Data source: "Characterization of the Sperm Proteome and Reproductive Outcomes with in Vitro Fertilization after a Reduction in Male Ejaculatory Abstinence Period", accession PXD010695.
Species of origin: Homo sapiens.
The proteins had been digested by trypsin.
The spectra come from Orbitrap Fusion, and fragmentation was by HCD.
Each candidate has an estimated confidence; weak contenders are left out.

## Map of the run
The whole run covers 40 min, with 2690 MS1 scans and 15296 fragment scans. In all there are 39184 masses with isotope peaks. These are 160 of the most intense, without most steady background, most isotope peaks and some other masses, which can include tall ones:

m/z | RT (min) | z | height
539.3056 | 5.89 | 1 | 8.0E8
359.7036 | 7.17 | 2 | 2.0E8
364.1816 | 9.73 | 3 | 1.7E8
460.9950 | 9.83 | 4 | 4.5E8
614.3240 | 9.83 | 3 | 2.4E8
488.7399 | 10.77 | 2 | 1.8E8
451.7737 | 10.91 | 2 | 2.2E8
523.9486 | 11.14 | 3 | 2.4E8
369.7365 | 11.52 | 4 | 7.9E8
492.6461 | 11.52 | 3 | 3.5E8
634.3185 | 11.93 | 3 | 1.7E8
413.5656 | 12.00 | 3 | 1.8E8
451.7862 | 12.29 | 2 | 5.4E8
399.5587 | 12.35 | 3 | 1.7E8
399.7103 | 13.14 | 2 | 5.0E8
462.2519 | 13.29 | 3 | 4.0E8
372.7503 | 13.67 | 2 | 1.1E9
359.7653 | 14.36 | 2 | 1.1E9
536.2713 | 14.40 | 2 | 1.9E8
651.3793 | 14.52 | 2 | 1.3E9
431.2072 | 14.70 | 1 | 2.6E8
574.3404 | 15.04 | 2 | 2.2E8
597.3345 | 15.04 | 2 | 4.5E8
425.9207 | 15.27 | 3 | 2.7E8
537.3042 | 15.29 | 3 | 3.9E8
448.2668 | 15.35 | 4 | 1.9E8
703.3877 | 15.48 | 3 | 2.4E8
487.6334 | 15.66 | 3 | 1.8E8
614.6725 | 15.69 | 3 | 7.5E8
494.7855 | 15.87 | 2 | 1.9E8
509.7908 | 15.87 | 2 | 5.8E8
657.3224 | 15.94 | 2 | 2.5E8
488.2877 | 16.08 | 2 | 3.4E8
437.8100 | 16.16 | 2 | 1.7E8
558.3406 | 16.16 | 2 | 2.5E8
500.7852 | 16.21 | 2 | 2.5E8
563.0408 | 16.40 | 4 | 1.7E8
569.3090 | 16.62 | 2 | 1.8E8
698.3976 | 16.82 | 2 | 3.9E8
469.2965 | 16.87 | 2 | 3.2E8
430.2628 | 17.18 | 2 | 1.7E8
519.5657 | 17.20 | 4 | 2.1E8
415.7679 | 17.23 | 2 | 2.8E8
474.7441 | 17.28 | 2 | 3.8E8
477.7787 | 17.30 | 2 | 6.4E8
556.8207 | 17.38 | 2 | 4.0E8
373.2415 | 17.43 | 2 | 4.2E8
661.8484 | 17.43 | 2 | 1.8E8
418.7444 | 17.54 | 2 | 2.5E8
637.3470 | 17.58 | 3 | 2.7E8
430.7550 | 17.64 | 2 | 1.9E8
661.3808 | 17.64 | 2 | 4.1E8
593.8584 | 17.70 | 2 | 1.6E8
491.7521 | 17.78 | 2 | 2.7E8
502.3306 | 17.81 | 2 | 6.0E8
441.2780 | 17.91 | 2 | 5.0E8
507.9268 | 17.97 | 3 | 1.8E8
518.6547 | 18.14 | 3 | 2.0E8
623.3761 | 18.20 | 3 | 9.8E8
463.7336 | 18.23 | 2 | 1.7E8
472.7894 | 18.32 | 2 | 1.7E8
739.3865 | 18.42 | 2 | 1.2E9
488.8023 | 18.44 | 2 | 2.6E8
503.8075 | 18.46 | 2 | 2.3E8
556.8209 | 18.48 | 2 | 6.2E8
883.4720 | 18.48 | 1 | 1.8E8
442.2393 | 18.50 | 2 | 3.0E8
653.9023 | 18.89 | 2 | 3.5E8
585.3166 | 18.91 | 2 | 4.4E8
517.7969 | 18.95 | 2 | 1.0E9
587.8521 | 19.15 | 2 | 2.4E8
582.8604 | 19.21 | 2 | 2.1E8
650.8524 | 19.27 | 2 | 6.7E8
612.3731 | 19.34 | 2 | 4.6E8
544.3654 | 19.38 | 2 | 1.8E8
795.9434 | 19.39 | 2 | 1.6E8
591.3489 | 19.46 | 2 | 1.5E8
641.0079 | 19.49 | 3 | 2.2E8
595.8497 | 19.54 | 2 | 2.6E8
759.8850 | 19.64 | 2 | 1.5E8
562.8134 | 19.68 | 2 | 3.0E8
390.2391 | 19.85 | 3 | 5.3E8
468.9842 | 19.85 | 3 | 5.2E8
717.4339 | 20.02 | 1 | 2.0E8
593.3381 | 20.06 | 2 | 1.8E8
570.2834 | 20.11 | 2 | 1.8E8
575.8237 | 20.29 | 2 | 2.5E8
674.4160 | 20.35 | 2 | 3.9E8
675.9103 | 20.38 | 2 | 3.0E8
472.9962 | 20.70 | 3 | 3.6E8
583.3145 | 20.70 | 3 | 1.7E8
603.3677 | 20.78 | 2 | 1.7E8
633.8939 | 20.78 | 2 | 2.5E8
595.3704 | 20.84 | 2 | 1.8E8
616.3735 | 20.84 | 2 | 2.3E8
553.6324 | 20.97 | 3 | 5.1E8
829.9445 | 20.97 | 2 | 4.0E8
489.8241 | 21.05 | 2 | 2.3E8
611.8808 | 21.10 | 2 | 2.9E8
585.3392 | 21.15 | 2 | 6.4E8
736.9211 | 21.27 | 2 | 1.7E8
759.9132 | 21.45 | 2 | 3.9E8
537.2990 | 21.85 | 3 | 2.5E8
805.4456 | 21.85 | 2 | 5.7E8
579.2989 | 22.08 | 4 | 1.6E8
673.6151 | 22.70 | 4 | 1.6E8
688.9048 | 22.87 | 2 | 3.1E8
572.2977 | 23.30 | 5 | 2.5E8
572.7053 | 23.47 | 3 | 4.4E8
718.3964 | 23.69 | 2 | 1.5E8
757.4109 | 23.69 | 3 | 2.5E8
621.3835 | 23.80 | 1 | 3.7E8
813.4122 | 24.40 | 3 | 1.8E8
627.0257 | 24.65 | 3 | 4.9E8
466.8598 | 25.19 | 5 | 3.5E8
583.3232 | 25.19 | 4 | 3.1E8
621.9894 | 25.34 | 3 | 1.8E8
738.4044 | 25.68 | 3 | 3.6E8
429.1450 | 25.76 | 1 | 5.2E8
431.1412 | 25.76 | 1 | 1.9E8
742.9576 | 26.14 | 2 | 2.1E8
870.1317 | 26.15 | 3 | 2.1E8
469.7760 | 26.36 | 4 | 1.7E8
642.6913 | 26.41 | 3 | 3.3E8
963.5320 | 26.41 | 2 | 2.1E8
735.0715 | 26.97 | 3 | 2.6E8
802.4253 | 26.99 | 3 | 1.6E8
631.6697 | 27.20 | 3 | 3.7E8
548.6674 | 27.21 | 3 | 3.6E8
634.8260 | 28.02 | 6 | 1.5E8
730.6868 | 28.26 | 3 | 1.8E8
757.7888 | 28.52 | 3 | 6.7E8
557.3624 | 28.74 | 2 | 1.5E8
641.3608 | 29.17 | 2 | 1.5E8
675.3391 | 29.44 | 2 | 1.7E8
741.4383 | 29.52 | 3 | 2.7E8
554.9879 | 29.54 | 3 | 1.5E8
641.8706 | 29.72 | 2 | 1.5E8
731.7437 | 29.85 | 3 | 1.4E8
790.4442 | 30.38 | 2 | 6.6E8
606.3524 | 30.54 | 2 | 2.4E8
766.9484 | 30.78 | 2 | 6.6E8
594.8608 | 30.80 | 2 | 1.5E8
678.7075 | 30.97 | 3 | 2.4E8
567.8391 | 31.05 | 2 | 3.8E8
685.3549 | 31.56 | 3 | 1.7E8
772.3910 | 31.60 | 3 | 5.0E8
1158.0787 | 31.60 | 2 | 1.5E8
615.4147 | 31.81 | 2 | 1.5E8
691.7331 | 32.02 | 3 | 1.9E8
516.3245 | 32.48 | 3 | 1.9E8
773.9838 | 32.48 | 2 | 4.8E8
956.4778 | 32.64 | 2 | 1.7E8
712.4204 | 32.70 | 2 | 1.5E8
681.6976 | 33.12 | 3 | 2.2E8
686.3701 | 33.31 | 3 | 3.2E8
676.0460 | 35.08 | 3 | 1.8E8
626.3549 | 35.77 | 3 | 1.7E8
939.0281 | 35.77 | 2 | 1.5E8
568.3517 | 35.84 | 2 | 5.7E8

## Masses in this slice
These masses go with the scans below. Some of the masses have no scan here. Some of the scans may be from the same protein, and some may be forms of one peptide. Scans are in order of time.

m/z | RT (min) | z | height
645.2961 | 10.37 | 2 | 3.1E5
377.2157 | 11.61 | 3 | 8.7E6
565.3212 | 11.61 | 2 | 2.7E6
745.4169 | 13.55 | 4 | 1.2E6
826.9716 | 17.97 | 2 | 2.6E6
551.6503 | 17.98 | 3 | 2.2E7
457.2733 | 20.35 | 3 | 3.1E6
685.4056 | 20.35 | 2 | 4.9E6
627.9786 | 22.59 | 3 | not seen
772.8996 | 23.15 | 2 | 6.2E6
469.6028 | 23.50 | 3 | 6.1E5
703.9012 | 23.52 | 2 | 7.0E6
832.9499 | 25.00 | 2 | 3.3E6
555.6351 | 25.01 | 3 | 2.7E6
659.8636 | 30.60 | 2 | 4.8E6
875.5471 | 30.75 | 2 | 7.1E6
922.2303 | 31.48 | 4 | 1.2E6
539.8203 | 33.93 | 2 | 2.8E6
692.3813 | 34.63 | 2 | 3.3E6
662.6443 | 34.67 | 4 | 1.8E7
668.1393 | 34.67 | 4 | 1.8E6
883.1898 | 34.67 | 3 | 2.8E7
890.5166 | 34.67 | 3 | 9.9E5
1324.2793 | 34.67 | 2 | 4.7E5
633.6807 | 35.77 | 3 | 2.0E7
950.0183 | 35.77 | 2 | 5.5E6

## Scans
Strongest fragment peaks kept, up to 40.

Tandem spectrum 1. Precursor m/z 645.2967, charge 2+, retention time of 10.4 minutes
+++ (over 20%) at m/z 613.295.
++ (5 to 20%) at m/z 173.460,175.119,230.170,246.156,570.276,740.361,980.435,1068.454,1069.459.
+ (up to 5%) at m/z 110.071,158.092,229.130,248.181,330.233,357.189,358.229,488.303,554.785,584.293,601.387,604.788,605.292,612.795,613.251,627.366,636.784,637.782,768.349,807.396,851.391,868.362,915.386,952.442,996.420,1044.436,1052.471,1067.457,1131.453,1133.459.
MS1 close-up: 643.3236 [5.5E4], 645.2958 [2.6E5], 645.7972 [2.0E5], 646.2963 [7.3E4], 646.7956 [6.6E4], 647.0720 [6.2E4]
Potential peptides:
- (tmt)-QSC(cam)YM(ox)EAR: confident
Protein: Tetratricopeptide repeat protein 21A (TTC21A, Q8NDW8)
Peak assignments: parent-CH4SO^2 (613.295), y2 (246.156), b6-CH4SO (980.435), a4 (740.361), intact tag (230.170), y1 (175.119), b3 (605.292), b1 (358.229), y7-CH4SO (868.362), b4 (768.349), b5-CH4SO (851.391), b6 (1044.436), y3-H2O (357.189), parent-NH3^2 (636.784), y1-NH3 (158.092), y2-NH3 (229.130), a1 (330.233), b5 (915.386)

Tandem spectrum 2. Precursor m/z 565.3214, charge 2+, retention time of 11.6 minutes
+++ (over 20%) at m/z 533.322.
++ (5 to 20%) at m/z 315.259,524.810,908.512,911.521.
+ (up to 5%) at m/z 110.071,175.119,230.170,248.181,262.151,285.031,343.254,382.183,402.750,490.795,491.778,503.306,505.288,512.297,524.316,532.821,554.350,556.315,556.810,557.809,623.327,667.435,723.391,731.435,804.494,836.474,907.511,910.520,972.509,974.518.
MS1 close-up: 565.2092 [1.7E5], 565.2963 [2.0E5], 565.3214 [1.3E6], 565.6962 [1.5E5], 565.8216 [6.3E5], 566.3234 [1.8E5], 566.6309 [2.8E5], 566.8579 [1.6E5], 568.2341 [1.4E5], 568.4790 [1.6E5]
Potential peptides:
- (tmt)-IM(ox)QIHSR: probable
Protein: 26S proteasome regulatory subunit 6A (PSMC3, P17980)
Peak assignments: parent-CH4SO^2 (533.322), a1 (315.259), y6-CH4SO (723.391), y1 (175.119), intact tag (230.170), imm(H) (110.071), b4-CH4SO (667.435), parent-NH3^2 (556.810), b1 (343.254), b3-CH4SO (554.350), y5-NH3 (623.327), b4 (731.435), b5-CH4SO (804.494), y4 (512.297), y2 (262.151), parent-H2O^2 (556.315), y3-NH3 (382.183)

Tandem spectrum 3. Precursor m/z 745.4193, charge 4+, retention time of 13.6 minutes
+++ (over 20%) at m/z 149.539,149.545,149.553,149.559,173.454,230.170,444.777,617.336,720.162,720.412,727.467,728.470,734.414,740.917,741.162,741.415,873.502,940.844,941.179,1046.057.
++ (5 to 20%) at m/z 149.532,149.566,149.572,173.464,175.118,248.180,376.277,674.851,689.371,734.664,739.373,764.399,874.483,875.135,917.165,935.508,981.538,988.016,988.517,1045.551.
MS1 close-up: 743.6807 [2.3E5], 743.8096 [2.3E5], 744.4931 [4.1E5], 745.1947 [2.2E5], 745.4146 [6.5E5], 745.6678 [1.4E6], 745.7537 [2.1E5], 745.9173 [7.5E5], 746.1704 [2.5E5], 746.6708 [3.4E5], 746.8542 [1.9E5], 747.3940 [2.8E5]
Potential peptides: unknown

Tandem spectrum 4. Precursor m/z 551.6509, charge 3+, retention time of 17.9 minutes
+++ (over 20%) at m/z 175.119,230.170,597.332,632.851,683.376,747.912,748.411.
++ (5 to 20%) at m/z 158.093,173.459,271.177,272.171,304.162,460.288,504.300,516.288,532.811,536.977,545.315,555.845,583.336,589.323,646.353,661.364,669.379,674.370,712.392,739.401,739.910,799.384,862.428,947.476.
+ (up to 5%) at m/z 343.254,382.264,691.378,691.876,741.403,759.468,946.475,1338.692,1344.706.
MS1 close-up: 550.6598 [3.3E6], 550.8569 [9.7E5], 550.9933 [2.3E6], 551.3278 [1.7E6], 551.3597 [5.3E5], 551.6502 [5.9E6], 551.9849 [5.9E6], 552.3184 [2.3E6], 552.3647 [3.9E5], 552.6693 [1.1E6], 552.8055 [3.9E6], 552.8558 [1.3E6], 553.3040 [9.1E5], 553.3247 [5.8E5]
Potential peptides:
- (tmt)-GK(tmt)FSEGEATLR: confident
Protein: Glutamine--tRNA ligase (QARS1, P47897)
Peak assignments: y1 (175.119), b7^2 (597.332), b9^2 (683.376), b8^2 (632.851), intact tag (230.170), b9-H2O^2 (674.370), y4 (460.288), b10^2 (739.910), y6 (646.353), b5^2 (504.300), b6^2 (532.811), y1-NH3 (158.093), y8 (862.428), y2-NH3 (271.177)

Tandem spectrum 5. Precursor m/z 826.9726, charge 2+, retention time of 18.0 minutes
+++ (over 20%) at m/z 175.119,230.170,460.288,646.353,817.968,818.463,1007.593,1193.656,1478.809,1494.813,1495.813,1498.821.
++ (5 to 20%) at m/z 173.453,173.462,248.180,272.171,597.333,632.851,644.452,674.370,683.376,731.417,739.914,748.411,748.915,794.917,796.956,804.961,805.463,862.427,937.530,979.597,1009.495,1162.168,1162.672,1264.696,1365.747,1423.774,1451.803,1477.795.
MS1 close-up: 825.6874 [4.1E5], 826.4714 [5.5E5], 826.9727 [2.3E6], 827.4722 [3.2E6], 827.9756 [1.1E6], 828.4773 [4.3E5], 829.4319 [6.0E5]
Same neutral mass as scan 4, in a different charge state and at about the same time. Recurring here: that scan's b7^2, b8^2, b9^2, b10^2, y1, y4, y6 and y8.
Potential peptides:
- (tmt)-GK(tmt)FSEGEATLR: confident
Protein: Glutamine--tRNA ligase (QARS1, P47897)
Peak assignments: parent-NH3^2 (818.463), y1 (175.119), intact tag (230.170), y4 (460.288), y6 (646.353), parent-H2O^2 (817.968), b7 (1193.656), b5 (1007.593), b9^2 (683.376), b9 (1365.747), b8^2 (632.851), y9 (1009.495), b10^2 (739.914), y8 (862.427), b2 (644.452), b8 (1264.696), b7^2 (597.333), b9-H2O^2 (674.370), a5 (979.597)

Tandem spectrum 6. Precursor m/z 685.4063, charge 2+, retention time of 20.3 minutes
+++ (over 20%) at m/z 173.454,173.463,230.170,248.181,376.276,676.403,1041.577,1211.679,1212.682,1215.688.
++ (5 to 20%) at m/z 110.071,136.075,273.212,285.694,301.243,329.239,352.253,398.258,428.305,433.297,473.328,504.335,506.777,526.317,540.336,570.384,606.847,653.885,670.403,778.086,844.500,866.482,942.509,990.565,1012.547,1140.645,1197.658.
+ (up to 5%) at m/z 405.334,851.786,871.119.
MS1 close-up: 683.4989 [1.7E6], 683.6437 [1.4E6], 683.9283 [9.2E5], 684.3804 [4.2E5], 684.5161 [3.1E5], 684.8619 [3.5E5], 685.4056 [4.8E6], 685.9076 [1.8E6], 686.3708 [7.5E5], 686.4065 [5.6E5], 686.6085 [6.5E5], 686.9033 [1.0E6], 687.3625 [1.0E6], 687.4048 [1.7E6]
Potential peptides:
- (tmt)-VVSSIEQK(tmt) plus a sodium ion in place of a proton (+21.982 Da), site not determined: probable
Protein: 14-3-3 protein zeta/delta (YWHAZ, P63104)
Peak assignments: intact tag (230.170), y7 (1041.577), parent-H2O^2 (676.403), y1 (376.276), y6 (942.509), b1 (329.239), b6 (866.482), y2 (504.335), a1 (301.243), b2 (428.305)

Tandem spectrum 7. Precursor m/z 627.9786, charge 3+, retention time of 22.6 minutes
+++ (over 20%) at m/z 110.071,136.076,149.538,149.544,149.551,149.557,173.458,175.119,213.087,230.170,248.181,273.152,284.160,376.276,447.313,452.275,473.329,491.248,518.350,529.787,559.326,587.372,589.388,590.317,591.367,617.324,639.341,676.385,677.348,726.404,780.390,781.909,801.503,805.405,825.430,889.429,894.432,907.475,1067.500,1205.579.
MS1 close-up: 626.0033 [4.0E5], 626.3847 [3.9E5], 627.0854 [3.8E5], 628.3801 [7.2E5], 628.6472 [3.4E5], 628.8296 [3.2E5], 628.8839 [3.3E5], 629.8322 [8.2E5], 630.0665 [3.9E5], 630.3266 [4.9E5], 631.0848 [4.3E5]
Potential peptides:
- (tmt)-M(ox)NVSPDVNYEELAR: confident
Protein: 26S proteasome regulatory subunit 6A (PSMC3, P17980)
Peak assignments: intact tag (230.170), y7 (894.432), b4 (677.348), int. VSP (284.160), y6 (780.390), b6 (889.429), y10 (1205.579), b2 (491.248), y5 (617.324), y1 (175.119), imm(Y) (136.076), b6-CH4SO (825.430), b3 (590.317)

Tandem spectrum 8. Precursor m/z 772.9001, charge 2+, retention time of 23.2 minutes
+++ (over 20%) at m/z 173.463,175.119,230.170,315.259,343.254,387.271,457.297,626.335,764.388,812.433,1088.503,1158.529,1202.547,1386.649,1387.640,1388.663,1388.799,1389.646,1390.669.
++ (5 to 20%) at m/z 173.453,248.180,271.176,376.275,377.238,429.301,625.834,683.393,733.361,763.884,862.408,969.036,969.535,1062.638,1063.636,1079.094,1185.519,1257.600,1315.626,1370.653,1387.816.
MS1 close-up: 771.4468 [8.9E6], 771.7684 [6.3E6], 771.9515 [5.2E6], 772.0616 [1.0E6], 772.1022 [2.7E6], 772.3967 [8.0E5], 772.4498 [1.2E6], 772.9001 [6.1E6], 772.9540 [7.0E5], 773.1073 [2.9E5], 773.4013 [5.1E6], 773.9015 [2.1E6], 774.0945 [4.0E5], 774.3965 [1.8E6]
Potential peptides:
- (tmt)-LNPEEC(cam)ADVLR: confident
Protein: WD repeat-containing protein 11 (WDR11, Q9BZH6)
Peak assignments: intact tag (230.170), y9 (1088.503), b8 (1158.529), b2 (457.297), y3 (387.271), y10 (1202.547), b1 (343.254), y1 (175.119), parent-NH3^2 (764.388), b5 (812.433), a1 (315.259), b4 (683.393), b9 (1257.600), y7 (862.408), y6 (733.361), y10-NH3 (1185.519), a2 (429.301), y2-NH3 (271.176)

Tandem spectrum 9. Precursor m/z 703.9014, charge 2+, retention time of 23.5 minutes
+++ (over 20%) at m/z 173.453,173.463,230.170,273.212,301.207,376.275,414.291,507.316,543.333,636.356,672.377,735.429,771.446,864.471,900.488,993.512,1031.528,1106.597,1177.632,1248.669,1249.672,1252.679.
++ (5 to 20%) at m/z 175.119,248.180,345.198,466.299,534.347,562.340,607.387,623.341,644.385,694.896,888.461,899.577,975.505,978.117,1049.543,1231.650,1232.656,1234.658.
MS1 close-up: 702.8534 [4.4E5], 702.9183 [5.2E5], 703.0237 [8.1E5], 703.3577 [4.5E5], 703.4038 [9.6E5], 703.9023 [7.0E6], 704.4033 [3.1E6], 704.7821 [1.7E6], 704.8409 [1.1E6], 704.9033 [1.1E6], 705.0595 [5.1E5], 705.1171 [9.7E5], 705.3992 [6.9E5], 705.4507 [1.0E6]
Potential peptides:
- (tmt)-ALEEVEMK(tmt): confident
Protein: Uncharacterized protein C10orf62 (C10orf62, Q5T681)
Peak assignments: intact tag (230.170), y1 (376.275), b1 (301.207), b4 (672.377), y2 (507.316), b6 (900.488), y7 (1106.597), b3 (543.333), b5 (771.446), y6 (993.512), y4 (735.429), y5 (864.471), b2 (414.291), y3 (636.356), a1 (273.212), b7 (1031.528), parent-H2O^2 (694.896), a4 (644.385), y6-H2O (975.505)

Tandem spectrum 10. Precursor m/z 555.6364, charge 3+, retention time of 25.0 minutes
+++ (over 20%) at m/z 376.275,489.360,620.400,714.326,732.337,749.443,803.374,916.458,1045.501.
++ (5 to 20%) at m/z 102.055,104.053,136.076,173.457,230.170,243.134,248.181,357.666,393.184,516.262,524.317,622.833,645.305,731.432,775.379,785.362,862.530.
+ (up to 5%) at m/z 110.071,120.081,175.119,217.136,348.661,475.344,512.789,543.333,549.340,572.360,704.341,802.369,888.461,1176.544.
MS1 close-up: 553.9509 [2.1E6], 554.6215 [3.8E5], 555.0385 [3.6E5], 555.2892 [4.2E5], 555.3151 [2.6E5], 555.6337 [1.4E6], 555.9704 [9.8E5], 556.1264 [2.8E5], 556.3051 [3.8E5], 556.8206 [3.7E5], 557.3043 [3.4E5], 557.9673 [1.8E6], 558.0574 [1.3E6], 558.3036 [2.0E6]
Potential peptides:
- (tmt)-GNDESAIEMIK(tmt): confident
Protein: WD repeat-containing protein 11 (WDR11, Q9BZH6)
Peak assignments: b6 (803.374), y1 (376.275), y2 (489.360), y3 (620.400), y4 (749.443), b5 (732.337), b5-H2O (714.326), b8 (1045.501), b7 (916.458), a6 (775.379), intact tag (230.170), b3 (516.262), b4 (645.305), y4-H2O (731.432), imm(E) (102.055), b6-H2O (785.362), y5 (862.530), imm(M) (104.053), int. IE (243.134), b9 (1176.544), a5 (704.341), a7 (888.461)

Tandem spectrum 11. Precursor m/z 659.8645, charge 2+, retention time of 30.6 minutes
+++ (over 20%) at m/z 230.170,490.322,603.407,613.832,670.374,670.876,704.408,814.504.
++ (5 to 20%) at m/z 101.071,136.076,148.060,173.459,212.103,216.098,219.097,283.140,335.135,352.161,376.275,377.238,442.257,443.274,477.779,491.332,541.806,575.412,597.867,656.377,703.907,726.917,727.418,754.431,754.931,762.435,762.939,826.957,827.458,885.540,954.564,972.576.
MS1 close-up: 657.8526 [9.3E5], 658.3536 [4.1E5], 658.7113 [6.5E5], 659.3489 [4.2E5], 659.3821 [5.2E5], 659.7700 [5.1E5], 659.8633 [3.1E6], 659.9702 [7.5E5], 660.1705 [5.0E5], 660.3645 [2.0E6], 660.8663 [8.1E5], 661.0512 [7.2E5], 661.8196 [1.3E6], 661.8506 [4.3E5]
Potential peptides:
- (tmt)-FLIPNASQAE: confident
Protein: 14-3-3 protein zeta/delta (YWHAZ, P63104)
Peak assignments: b3 (603.407), b2 (490.322), intact tag (230.170), b5 (814.504), b6 (885.540), b1 (377.238), int. PNA (283.140), y1 (148.060), b7-H2O (954.564), b7 (972.576), y2 (219.097), a3 (575.412), imm(Q) (101.071)

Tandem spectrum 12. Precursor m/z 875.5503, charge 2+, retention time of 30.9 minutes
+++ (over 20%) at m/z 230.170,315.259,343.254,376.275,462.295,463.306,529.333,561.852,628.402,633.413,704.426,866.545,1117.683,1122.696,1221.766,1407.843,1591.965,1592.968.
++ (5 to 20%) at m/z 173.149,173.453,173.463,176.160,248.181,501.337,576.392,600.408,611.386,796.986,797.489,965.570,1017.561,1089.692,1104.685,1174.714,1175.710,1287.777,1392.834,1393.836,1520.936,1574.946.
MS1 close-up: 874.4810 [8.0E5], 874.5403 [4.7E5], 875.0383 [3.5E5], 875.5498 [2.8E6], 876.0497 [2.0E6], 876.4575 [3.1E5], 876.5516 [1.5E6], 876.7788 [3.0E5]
Potential peptides: not identified

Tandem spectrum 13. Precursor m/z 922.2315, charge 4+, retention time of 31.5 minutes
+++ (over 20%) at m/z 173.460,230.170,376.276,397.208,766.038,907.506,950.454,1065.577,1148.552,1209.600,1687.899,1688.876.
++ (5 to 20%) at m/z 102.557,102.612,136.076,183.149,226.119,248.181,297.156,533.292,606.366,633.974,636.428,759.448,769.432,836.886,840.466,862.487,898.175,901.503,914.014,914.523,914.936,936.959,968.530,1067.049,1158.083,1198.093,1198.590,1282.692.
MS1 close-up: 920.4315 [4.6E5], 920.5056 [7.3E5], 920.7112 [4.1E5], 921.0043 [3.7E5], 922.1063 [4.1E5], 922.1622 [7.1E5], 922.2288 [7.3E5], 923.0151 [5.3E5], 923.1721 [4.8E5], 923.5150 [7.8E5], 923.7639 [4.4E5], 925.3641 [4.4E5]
Potential peptides:
- (tmt)-DC(cam)FIIYQGHHGDVGAPIADVILPGAAYTEK(tmt): probable
Protein: NADH-ubiquinone oxidoreductase 75 kDa subunit, mitochondrial (NDUFS1, P28331)
Peak assignments: y8 (1065.577), b15^2 (950.454), b19^2 (1148.552), y1 (376.276), intact tag (230.170), int. PIAD (397.208), b19^3 (766.038), b20^2 isotope (1198.590), y3 (606.366), y8^2 (533.292), y4 (769.432), y5 (840.466), y7 (968.530), b15^3 (633.974), b14^2 (914.936), imm(Y) (136.076), b20^2 (1198.093), int. GAP (226.119), b12^2 (836.886), int. PGAA (297.156)

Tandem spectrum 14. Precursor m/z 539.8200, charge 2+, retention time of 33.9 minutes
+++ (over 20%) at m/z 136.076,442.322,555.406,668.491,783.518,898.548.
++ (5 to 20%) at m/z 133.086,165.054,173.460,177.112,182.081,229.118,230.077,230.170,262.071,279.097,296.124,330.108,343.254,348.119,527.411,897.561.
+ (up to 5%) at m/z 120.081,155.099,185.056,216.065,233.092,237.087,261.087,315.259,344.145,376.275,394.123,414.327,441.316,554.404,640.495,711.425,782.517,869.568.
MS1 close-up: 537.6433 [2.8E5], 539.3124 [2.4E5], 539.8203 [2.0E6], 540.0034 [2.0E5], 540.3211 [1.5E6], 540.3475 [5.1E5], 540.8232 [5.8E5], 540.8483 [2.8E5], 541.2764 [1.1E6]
Potential peptides:
- (tmt)-LVILDNY: confident
Protein: Glucosamine-6-phosphate deaminase 2 (GNPDA2, Q8TDQ7)
Peak assignments: b3 (555.406), b2 (442.322), b5 (783.518), imm(Y) (136.076), b4 (668.491), b1 (343.254), y1 (182.081), b6 (897.561), int. LD (229.118), y2-NH3 (279.097), a3 (527.411), intact tag (230.170), int. DN (230.077), y2 (296.124), a2 (414.327), a1 (315.259), y3-NH3 (394.123), a4 (640.495), a6 (869.568)

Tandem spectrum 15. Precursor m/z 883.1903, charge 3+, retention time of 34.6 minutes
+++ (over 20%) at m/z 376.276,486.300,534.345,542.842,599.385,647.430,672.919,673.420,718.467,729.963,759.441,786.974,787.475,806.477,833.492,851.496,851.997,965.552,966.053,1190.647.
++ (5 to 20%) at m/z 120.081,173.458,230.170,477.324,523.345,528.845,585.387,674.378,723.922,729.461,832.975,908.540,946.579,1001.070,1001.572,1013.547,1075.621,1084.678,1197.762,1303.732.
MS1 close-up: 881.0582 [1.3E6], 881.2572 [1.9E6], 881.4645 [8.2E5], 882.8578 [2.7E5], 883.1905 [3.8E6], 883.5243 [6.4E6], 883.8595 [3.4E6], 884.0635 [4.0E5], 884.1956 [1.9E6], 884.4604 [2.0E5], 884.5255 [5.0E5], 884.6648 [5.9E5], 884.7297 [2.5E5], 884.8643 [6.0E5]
Potential peptides:
- (tmt)-EK(tmt)APSIIFIDELDAIGTK(tmt): confident
Protein: 26S proteasome regulatory subunit 6A (PSMC3, P17980)
Peak assignments: y3 (534.345), b7^2 (599.385), b8^2 isotope (673.420), b8^2 (672.919), b10^2 isotope (787.475), b13^2 isotope (966.053), y6 (833.492), b11^2 isotope (851.997), b10^2 (786.974), b6^2 (542.842), y5 (718.467), b11^2 (851.496), y4 (647.430), b13^2 (965.552), y1 (376.276), y9 (1190.647), b9^2 isotope (729.963), b5^2 (486.300), b9^2 (729.461), b14^2 isotope (1001.572), y7 (946.579), intact tag (230.170), y2 (477.324), b7 (1197.762), b6 (1084.678), y8 (1075.621), b14^2 (1001.070), imm(F) (120.081), y10 (1303.732)

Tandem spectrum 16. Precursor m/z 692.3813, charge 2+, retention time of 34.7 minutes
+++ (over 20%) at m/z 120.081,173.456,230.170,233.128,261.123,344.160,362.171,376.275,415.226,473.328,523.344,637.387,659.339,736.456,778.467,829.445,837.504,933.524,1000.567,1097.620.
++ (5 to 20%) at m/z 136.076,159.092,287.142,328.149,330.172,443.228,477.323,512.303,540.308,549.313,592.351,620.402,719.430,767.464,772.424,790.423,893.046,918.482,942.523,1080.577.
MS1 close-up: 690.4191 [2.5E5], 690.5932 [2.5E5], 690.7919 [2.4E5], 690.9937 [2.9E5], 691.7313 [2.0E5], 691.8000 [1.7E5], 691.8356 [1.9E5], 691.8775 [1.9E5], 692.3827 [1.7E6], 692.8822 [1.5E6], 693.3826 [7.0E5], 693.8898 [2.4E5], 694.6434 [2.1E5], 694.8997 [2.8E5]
Potential peptides:
- (ac)-MLPYTVNFK(tmt): confident
Protein: WD repeat-containing protein 11 (WDR11, Q9BZH6)
Peak assignments: y3 (637.387), y1 (376.275), y5 (837.504), y4 (736.456), y2 (523.344), int. PY-CO (233.128), y7 (1097.620), int. PYT-H2O (344.160), int. PYT (362.171), imm(F) (120.081), intact tag (230.170), int. PY (261.123), y6 (1000.567), y7-H2O^2 (540.308), y7^2 (549.313), imm(Y) (136.076), y4-NH3 (719.430), b2 (287.142)

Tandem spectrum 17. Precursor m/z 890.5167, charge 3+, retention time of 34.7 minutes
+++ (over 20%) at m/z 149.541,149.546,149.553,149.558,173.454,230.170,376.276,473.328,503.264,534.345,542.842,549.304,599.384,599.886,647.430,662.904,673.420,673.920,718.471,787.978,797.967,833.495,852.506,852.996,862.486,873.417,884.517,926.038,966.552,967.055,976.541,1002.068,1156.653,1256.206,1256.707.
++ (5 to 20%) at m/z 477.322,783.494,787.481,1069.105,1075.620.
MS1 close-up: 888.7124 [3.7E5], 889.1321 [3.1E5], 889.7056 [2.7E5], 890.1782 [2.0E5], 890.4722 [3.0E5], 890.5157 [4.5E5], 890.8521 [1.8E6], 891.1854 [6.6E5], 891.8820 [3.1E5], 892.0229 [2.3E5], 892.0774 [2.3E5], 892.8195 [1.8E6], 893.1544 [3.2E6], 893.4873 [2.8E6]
Relative to scan 15, the neutral mass is about 21.98 Da heavier. Recurring here: that scan's b6^2, b7^2, y1, y2, y3, y4, y5 and y6. Moved by the same mass, divided by the ion's charge: that scan's b11^2 to 862.486, b13^2 to 976.541.
Potential peptides:
- (tmt)-EK(tmt)APSIIFIDELDAIGTK(tmt), carrying a sodium ion in place of a proton (+21.982 Da) at an undetermined site: probable
Protein: 26S proteasome regulatory subunit 6A (PSMC3, P17980)
Peak assignments: b13^2 (976.541), y3 (534.345), intact tag (230.170), y1 (376.276), y5 (718.471), b7^2 isotope (599.886), y4 (647.430), b7^2 (599.384), b6^2 (542.842), parent-H2O^3 (884.517), y6 (833.495), y8^2 (549.304), b11^2 (862.486), y2 (477.322)

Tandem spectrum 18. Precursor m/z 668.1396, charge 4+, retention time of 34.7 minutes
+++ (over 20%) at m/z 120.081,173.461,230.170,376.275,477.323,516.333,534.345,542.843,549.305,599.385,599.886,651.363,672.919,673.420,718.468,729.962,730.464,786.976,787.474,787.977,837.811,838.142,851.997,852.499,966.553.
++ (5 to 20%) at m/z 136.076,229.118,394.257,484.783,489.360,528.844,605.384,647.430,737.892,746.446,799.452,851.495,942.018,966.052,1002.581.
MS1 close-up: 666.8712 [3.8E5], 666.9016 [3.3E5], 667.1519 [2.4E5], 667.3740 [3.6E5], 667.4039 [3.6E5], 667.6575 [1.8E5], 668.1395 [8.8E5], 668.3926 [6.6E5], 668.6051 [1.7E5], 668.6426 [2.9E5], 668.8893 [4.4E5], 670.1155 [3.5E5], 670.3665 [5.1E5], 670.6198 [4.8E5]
Same neutral mass as scan 17, at another charge and at about the same time. A modification may sit on another residue here, which would move the fragments between the two sites. Recurring here: that scan's b6^2, b7^2, y1, y2, y3, y4, y5 and y8^2.
Potential peptides:
- (tmt)-EK(tmt)APSIIFIDELDAIGTK(tmt) with a sodium ion in place of a proton (+21.982 Da) (unlocalised): probable
Protein: 26S proteasome regulatory subunit 6A (PSMC3, P17980)
Peak assignments: y3 (534.345), y1 (376.275), b10^2 2nd isotope (787.977), b10^2 isotope (787.474), b7^2 (599.385), b8^2 (672.919), y2 (477.323), y8^2 (549.305), b10^2 (786.976), intact tag (230.170), b6^2 (542.843), b11^2 isotope (851.997), imm(F) (120.081), y3-H2O (516.333), y5 (718.468), y7^2 (484.783), b3^2 (394.257), y15^2 (942.018), y4 (647.430), b11^2 (851.495)

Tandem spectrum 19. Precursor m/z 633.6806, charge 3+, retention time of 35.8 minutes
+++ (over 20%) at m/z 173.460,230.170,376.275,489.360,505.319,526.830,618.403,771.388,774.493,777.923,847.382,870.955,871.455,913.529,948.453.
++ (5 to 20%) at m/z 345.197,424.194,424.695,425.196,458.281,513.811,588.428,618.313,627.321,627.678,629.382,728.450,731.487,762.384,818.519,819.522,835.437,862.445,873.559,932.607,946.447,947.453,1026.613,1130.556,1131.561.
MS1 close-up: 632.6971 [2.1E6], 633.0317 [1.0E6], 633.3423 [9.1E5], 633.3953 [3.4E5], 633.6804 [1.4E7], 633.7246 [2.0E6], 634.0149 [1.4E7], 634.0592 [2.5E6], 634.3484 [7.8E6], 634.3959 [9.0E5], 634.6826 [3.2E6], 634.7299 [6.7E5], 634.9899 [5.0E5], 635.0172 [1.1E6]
Potential peptides: no peptide assigned

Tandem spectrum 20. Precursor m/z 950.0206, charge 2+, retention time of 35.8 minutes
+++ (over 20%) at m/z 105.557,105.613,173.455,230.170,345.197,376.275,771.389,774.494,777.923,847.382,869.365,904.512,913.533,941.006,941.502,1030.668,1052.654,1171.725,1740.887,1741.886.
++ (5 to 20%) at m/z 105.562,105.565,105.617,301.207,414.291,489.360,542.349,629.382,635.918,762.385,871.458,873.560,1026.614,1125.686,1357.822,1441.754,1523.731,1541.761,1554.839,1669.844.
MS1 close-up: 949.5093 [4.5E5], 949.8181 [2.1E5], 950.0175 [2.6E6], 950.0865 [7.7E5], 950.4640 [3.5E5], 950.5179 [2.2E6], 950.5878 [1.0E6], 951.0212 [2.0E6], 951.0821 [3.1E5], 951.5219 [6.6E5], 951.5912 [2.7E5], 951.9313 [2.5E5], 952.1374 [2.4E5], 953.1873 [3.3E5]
Potential peptides:
- (tmt)-DLEGLSQRHEEK(tmt): unlikely
- (tmt)-DIC(cam)NDVLSLLEK(tmt) plus a sodium ion in place of a proton (+21.982 Da), site not determined: unlikely
Peak assignments under the best match: y11^2 (777.923), parent-NH3^2 (941.502), y1 (376.275), intact tag (230.170), parent-H2O^2 (941.006), b1 (345.197), y11 (1554.839), y10 (1441.754), b11^2 (762.385)

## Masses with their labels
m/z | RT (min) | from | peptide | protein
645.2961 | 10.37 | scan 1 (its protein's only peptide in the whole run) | (tmt)-QSC(cam)YM(ox)EAR | TTC21A (rests on one peptide)
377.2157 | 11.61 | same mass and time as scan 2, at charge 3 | (tmt)-IM(ox)QIHSR | PSMC3
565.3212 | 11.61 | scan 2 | (tmt)-IM(ox)QIHSR | PSMC3
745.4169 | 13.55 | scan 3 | unassigned | -
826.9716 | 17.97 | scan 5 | (tmt)-GK(tmt)FSEGEATLR | QARS1
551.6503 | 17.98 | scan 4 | (tmt)-GK(tmt)FSEGEATLR | QARS1
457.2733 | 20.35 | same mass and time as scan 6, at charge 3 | (tmt)-VVSSIEQK(tmt) with a sodium ion in place of a proton (+21.982 Da) (unlocalised) | YWHAZ
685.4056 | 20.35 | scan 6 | (tmt)-VVSSIEQK(tmt) + a sodium ion in place of a proton (+21.982 Da) (site open) | YWHAZ
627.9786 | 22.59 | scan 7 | (tmt)-M(ox)NVSPDVNYEELAR | PSMC3
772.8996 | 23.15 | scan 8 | (tmt)-LNPEEC(cam)ADVLR | WDR11
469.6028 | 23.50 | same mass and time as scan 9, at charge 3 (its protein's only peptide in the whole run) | (tmt)-ALEEVEMK(tmt) | C10orf62 (rests on one peptide)
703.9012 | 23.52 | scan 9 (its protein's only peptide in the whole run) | (tmt)-ALEEVEMK(tmt) | C10orf62 (rests on one peptide)
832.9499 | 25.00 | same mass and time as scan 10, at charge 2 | (tmt)-GNDESAIEMIK(tmt) | WDR11
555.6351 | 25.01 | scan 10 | (tmt)-GNDESAIEMIK(tmt) | WDR11
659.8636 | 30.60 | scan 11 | (tmt)-FLIPNASQAE | YWHAZ
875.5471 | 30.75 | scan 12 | unassigned | -
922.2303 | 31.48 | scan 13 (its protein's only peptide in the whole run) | (tmt)-DC(cam)FIIYQGHHGDVGAPIADVILPGAAYTEK(tmt) | NDUFS1 (rests on one peptide)
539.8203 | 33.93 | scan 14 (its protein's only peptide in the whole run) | (tmt)-LVILDNY | GNPDA2 (rests on one peptide)
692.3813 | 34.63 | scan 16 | (ac)-MLPYTVNFK(tmt) | WDR11
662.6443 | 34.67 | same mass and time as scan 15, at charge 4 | (tmt)-EK(tmt)APSIIFIDELDAIGTK(tmt) | PSMC3
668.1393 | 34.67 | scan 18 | (tmt)-EK(tmt)APSIIFIDELDAIGTK(tmt), carrying a sodium ion in place of a proton (+21.982 Da) at an undetermined site | PSMC3
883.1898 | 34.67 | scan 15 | (tmt)-EK(tmt)APSIIFIDELDAIGTK(tmt) | PSMC3
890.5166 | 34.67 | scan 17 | (tmt)-EK(tmt)APSIIFIDELDAIGTK(tmt) with a sodium ion in place of a proton (+21.982 Da) (unlocalised) | PSMC3
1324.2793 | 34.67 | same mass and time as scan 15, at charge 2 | (tmt)-EK(tmt)APSIIFIDELDAIGTK(tmt) | PSMC3
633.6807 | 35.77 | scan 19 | unassigned | -
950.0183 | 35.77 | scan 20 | (tmt)-DLEGLSQRHEEK(tmt) (only a guess) | -

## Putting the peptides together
- Scans 2, 7, 15, 17 and 18: 3 peptides of 26S proteasome regulatory subunit 6A (PSMC3, P17980). These scans cover residues 277-294, 365-371 and 373-386 of its 439 residues.
- Scans 6 and 11: 2 peptides of 14-3-3 protein zeta/delta (YWHAZ, P63104). These scans cover residues 61-68 and 104-113 of its 245 residues.
- Scans 8, 10 and 16: 3 peptides of WD repeat-containing protein 11 (WDR11, Q9BZH6). These scans cover residues 1-9, 565-575 and 1100-1110 of its 1224 residues.